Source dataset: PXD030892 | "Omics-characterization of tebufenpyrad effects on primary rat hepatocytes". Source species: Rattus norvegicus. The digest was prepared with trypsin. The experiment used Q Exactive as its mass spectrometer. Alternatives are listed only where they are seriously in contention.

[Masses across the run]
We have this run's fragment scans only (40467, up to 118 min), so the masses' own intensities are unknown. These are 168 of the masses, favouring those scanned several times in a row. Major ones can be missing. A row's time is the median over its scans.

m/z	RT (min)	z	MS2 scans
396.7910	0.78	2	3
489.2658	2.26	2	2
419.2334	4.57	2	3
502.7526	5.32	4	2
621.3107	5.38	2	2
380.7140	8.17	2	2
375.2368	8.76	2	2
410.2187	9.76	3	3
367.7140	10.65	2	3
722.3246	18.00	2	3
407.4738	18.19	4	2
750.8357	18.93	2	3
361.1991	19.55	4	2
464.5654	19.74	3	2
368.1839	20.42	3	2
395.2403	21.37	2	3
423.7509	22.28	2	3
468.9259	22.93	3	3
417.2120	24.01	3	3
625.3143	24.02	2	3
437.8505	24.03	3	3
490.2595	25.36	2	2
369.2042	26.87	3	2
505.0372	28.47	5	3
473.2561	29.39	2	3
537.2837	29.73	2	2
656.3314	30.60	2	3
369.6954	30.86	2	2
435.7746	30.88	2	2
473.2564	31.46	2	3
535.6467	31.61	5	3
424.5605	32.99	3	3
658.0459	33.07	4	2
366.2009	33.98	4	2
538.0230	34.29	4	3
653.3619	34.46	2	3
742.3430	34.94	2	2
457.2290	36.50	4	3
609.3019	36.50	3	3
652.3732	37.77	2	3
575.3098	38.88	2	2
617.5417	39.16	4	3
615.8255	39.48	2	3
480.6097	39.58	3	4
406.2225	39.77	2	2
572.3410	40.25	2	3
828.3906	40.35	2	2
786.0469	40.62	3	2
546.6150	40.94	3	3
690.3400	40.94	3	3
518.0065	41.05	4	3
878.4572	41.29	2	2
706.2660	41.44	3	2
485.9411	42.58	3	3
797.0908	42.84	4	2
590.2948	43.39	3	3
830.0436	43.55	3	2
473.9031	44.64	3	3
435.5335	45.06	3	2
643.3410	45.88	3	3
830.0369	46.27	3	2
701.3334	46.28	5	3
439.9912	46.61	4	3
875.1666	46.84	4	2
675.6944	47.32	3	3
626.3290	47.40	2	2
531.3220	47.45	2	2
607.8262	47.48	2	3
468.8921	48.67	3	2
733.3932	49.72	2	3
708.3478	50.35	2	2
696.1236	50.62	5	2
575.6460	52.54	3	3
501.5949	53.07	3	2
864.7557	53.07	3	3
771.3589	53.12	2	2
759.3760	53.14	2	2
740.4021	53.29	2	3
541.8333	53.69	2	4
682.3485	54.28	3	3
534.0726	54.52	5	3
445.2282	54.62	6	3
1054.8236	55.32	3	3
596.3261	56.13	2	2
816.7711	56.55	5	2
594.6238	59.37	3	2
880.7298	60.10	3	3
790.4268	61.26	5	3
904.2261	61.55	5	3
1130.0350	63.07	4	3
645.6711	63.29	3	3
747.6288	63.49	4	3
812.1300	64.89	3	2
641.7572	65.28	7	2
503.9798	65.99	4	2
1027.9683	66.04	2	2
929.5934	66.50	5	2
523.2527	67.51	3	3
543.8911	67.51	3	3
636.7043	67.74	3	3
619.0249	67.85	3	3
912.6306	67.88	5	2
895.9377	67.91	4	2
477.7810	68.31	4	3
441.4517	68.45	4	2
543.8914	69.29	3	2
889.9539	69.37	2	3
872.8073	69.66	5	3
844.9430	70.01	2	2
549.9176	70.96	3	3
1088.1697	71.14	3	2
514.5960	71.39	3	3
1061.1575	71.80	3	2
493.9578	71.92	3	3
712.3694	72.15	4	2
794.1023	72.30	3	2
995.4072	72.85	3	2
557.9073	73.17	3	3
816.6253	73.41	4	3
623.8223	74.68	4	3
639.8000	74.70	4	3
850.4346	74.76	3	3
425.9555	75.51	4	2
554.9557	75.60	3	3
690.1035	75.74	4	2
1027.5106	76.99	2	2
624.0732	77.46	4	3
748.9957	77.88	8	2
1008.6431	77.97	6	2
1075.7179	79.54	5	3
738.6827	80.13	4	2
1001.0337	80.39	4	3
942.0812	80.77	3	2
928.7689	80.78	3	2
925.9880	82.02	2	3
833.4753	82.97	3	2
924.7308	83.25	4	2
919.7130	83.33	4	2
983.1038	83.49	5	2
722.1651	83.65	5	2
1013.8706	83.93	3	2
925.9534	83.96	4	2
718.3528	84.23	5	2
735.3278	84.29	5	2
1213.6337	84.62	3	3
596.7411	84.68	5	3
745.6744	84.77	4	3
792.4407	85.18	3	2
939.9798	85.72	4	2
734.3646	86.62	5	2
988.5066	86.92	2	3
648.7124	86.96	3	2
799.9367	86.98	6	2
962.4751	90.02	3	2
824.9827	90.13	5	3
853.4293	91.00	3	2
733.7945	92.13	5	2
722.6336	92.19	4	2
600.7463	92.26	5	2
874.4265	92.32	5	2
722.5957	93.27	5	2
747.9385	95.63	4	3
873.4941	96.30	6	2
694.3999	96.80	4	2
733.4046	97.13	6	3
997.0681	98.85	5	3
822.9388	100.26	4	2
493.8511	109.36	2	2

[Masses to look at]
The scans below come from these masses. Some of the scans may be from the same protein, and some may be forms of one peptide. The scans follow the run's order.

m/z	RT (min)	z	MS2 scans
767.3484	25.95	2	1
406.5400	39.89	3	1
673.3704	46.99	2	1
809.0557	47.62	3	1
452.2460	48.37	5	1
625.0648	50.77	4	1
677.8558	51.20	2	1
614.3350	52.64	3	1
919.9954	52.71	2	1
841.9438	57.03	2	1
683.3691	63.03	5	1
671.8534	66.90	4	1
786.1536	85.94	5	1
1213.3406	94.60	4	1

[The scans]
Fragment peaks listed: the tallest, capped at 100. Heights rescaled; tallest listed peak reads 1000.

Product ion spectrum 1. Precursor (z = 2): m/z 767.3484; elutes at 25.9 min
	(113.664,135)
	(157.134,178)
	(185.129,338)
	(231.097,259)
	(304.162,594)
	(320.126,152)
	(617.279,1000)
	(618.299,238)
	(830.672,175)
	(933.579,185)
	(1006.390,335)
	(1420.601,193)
Peak assignments:
157.134 → a2
185.129 → b2
231.097 → internal TE
304.162 → y2
1006.390 → y8
1420.601 → y12
First choice: IATELNC(+57.02)DPTDER, probability 90%

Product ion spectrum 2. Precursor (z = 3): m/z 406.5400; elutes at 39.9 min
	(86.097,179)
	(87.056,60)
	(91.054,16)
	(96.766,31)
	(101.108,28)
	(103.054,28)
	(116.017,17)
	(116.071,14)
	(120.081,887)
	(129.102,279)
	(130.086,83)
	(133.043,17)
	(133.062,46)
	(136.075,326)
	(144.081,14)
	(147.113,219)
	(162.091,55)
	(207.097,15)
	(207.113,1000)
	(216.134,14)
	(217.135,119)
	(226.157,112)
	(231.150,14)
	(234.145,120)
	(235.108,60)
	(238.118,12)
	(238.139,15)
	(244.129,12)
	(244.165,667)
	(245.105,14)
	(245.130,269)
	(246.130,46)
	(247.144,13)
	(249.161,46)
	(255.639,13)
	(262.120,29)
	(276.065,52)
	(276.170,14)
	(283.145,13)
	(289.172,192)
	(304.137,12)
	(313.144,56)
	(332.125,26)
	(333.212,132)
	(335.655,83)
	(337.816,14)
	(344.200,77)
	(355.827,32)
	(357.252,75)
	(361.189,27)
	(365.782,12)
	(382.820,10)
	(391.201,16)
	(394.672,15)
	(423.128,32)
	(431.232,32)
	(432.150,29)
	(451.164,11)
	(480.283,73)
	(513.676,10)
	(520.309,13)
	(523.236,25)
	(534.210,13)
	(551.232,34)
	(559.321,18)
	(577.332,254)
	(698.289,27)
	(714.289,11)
Peak assignments:
86.097 → L/I immonium
101.108 → K immonium
120.081 → F immonium
129.102 → y1-H2O
130.086 → y1-NH3
133.043 → C(cam) immonium
136.075 → Y immonium
147.113 → y1
216.134 → internal KD-CO
226.157 → y2-H2O
244.129 → internal KD
244.165 → y2
276.065 → internal DC(+57.02)
276.170 → b2
357.252 → y3
391.201 → b3
520.309 → y4
523.236 → a4
534.210 → b4-NH3
551.232 → b4
698.289 → b5
First choice: FKDC(+57.02)FYIPK, probability 99%

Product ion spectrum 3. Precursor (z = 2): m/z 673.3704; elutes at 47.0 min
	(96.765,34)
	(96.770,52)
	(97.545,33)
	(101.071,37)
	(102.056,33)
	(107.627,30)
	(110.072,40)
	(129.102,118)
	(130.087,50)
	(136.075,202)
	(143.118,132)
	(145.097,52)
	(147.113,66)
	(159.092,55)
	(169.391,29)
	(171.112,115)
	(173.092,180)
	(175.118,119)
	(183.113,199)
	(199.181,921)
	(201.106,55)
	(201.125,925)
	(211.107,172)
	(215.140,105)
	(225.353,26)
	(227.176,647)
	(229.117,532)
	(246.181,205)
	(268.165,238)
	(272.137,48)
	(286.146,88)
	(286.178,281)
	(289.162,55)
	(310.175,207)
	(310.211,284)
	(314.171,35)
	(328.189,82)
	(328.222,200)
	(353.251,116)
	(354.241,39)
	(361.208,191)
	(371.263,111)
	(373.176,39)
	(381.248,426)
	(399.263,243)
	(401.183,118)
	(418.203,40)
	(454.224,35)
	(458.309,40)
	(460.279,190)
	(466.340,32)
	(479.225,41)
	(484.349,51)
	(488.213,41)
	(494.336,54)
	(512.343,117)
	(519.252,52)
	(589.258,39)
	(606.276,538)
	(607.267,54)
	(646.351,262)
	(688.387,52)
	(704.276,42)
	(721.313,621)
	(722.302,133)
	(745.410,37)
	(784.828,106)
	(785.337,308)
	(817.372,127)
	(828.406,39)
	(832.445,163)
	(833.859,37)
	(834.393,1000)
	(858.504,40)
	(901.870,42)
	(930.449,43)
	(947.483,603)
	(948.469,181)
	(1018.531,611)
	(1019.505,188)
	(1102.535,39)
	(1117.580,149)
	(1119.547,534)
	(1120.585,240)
Peak assignments:
102.056 → E immonium
145.097 → internal TA-CO
173.092 → internal TA
199.181 → a2
201.125 → internal LD-CO
215.140 → internal LT
227.176 → b2
229.117 → internal LD
268.165 → internal LTA-H2O
272.137 → y2-NH3
286.178 → internal LTA
289.162 → y2
310.211 → b3-H2O
328.222 → b3
371.263 → a4
381.248 → b4-H2O
399.263 → b4
401.183 → y3-NH3
418.203 → y3
484.349 → a5
494.336 → b5-H2O
512.343 → b5
519.252 → y4
589.258 → y5-NH3
606.276 → y5
704.276 → y6-NH3
721.313 → y6
817.372 → y7-NH3
834.393 → y7
930.449 → y8-NH3
947.483 → y8
1018.531 → y9
1102.535 → y10-NH3
1119.547 → y10
First choice: LLTAILDSTERN, probability 99%

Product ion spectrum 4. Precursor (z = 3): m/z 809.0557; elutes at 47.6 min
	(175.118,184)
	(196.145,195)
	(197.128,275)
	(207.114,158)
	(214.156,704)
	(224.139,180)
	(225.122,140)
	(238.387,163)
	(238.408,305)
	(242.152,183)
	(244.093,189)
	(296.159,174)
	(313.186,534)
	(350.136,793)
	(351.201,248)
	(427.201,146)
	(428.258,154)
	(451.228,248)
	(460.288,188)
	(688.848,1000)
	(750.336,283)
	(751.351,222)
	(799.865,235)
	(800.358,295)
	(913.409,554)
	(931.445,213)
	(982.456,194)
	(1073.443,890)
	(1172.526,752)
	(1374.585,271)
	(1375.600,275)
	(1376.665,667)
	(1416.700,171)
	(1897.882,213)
Peak assignments:
175.118 → y1
207.114 → a2
350.136 → b3
460.288 → y4
688.848 → y12++
931.445 → y16++
1375.600 → b12-H2O
1376.665 → y12
First choice: YADLTEDQLPSC(+57.02)ESLKDTIAR, probability 85%

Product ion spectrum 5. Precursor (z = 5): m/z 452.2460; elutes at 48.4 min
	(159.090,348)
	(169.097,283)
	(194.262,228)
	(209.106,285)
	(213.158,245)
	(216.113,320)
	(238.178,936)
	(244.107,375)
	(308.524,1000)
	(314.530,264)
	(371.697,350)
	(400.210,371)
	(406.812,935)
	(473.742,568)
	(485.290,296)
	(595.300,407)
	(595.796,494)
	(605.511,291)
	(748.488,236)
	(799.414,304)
Peak assignments:
159.090 → W immonium
209.106 → b2
371.697 → y6++
400.210 → y7++
473.742 → y8++
485.290 → b9++
595.300 → y10++
595.796 → y10++ 13C
799.414 → y7
First choice: HAHTIKPALVGWFGHELSTR, probability 90%

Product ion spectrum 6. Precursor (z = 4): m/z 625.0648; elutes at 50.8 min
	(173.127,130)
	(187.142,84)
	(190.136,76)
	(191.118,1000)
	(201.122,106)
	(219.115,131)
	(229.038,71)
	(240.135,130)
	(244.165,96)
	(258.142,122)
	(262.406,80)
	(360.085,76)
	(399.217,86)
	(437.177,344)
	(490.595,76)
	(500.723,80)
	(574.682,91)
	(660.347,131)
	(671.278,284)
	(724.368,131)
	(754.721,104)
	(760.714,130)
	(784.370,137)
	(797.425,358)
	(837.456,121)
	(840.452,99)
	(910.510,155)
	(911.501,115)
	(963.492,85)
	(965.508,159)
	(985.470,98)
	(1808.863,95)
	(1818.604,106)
Peak assignments:
191.118 → a2
219.115 → b2
258.142 → y2-H2O
399.217 → y7++
660.347 → y6
784.370 → b21+++
797.425 → y7
840.452 → y15++
910.510 → y8
First choice: AFPSDHYAIESQIQLHGLDVEK, probability 90%

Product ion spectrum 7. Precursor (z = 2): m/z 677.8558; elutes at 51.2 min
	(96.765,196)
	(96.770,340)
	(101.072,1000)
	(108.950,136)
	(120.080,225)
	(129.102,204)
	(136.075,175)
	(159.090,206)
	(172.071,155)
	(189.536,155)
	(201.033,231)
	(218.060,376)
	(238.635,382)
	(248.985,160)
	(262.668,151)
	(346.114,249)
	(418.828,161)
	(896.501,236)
Peak assignments:
101.072 → Q immonium
120.080 → F immonium
129.102 → y1-H2O
218.060 → b2
346.114 → b3
896.501 → y8
First choice: GC(+57.02)QLTLTFSISK, probability 90%

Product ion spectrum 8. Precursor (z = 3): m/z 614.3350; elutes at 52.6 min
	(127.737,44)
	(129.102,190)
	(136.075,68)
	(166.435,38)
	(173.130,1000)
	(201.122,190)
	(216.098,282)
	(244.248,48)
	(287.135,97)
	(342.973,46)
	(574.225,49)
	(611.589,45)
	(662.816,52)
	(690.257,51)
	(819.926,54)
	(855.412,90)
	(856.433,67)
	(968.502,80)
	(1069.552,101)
Peak assignments:
173.130 → a2
201.122 → b2
216.098 → internal NT
287.135 → internal NTA
819.926 → y15++
855.412 → y7
968.502 → y8
1069.552 → y9
First choice: TVNTAVALTLSC(+57.02)FGTKR at M+2, probability 90%

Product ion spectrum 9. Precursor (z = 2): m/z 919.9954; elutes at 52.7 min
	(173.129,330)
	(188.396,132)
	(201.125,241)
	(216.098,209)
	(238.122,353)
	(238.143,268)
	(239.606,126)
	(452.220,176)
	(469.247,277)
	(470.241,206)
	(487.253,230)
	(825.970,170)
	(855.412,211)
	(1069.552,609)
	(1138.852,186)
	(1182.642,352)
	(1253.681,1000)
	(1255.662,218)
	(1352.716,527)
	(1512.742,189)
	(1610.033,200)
Peak assignments:
173.129 → a2
201.125 → b2
216.098 → internal NT
469.247 → b5-H2O
487.253 → b5
855.412 → y7
1069.552 → y9
1182.642 → y10
1253.681 → y11
1352.716 → y12
First choice: TVNTAVALTLSC(+57.02)FGTKR, probability 90%

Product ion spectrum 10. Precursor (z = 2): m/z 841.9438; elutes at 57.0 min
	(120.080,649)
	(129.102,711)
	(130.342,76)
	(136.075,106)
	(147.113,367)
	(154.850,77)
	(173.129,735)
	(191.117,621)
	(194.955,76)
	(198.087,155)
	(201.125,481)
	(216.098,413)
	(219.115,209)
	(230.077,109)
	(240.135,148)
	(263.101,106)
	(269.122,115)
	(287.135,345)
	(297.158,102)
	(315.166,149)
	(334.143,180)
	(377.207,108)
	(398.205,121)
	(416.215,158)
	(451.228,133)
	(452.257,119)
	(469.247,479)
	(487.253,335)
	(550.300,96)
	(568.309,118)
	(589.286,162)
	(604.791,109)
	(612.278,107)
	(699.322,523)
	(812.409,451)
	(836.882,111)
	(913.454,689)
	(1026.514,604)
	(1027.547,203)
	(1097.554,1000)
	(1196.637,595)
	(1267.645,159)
Against scan 9, the neutral mass is about 156.10 Da lighter. Shared peaks include scan 9's b2 and b5. Moved by the same mass: that scan's y7 to 699.322 (y6 here), y9 to 913.454 (y8 here), y11 to 1097.554 (y10 here), y12 to 1196.637 (y11 here).
Peak assignments:
120.080 → F immonium
129.102 → y1-H2O
147.113 → y1
173.129 → a2
198.087 → internal NT-H2O
201.125 → b2
216.098 → internal NT
269.122 → internal NTA-H2O
287.135 → internal NTA
297.158 → b3-H2O
315.166 → b3
398.205 → b4-H2O
416.215 → b4
452.257 → y4
469.247 → b5-H2O
487.253 → b5
568.309 → b6-H2O
612.278 → y5
699.322 → y6
812.409 → y7
913.454 → y8
1026.514 → y9
1097.554 → y10
1196.637 → y11
First choice: TVNTAVALTLSC(+57.02)FGTK, probability 99%

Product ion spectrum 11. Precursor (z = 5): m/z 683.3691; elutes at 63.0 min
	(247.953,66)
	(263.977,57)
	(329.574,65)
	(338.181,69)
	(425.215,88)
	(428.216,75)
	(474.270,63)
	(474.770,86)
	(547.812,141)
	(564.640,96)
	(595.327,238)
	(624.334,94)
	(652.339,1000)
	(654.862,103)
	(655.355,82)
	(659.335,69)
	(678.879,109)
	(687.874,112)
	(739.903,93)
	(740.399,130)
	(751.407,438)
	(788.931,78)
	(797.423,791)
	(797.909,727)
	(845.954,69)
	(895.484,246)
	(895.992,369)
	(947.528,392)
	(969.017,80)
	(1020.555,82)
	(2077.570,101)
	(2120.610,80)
Peak assignments:
338.181 → y2
425.215 → y3
428.216 → internal PATGT
474.270 → y9++
474.770 → y9++ 13C
547.812 → b9++
595.327 → y5
652.339 → y6
654.862 → b11++
678.879 → y14-H2O++
687.874 → y14++
739.903 → b13++
740.399 → b13++ 13C
751.407 → y7
797.423 → b14++
845.954 → b15++
895.484 → b16++
895.992 → b16++ 13C
947.528 → y9
969.017 → b17++
First choice: KRPIHLSFDVDGLDPVFTPATGTPVVGGLSYR at M+1, probability 90%

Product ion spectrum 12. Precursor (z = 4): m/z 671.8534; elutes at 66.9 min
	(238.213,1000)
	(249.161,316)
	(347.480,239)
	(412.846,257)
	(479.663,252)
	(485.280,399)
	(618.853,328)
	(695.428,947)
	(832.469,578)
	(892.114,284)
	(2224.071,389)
Peak assignments:
485.280 → y4
618.853 → y10++
695.428 → y6
832.469 → y7
First choice: GLGFDATC(+57.02)SLVVLDKEFHPLPVNR, probability 60%

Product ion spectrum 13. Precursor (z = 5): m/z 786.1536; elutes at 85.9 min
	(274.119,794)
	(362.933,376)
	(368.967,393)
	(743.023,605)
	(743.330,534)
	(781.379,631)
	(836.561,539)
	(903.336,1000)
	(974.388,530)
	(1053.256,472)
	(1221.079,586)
Peak assignments:
743.330 → y5
903.336 → y6
974.388 → y7
First choice: GC(+57.02)FVGFDLAHAVGNVELHLHDWDVDFAC(+57.02)WC(+57.02)SYK at M+2, probability 55% or GC(+57.02)FVGFDLAHAVGN(+0.98)VELHLHDWDVDFAC(+57.02)WC(+57.02)SYK at M+1, probability 5%

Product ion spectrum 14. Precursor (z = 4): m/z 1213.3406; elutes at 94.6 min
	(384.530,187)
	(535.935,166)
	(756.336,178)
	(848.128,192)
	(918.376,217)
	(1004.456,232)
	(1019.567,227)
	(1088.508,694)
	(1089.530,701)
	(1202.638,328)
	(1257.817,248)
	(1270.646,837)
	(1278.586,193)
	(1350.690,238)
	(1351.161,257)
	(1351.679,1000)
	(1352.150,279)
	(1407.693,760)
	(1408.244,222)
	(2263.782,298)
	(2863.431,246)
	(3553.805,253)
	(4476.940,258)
Peak assignments: no assignments
First choice: no reliable match

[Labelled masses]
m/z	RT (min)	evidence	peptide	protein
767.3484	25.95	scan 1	IATELNC(+57.02)DPTDER	Kynu
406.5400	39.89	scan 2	FKDC(+57.02)FYIPK	Kynu
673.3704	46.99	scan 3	LLTAILDSTERN	Kynu
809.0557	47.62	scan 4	YADLTEDQLPSC(+57.02)ESLKDTIAR	Pgam1
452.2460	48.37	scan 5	HAHTIKPALVGWFGHELSTR	Kynu
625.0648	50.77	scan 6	AFPSDHYAIESQIQLHGLDVEK	Kynu
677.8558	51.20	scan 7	GC(+57.02)QLTLTFSISK	Kynu
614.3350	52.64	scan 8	TVNTAVALTLSC(+57.02)FGTKR at M+2	Arg1
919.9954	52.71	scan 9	TVNTAVALTLSC(+57.02)FGTKR	Arg1
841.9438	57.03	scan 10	TVNTAVALTLSC(+57.02)FGTK	Arg1
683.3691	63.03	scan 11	KRPIHLSFDVDGLDPVFTPATGTPVVGGLSYR at M+1	Arg1
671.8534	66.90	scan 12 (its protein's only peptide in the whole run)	GLGFDATC(+57.02)SLVVLDKEFHPLPVNR (uncertain)	Fggy, if the peptide is right (rests on one peptide)
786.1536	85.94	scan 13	GC(+57.02)FVGFDLAHAVGNVELHLHDWDVDFAC(+57.02)WC(+57.02)SYK at M+2 (uncertain)	Kynu, if the peptide is right
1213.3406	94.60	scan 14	no label	-

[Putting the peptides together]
- Scans 1, 2, 3, 5, 6 and 7: 6 peptides of Kynureninase (Kynu, P70712). These scans cover residues 16-28, 42-50, 164-185, 294-313, 400-411 and 453-464 of its 464 residues. Scan 13 may belong here too.
- Scans 8, 9, 10 and 11: 3 peptides of Arginase-1 (Arg1, P07824). These scans cover residues 224-255 and 292-308 of its 323 residues.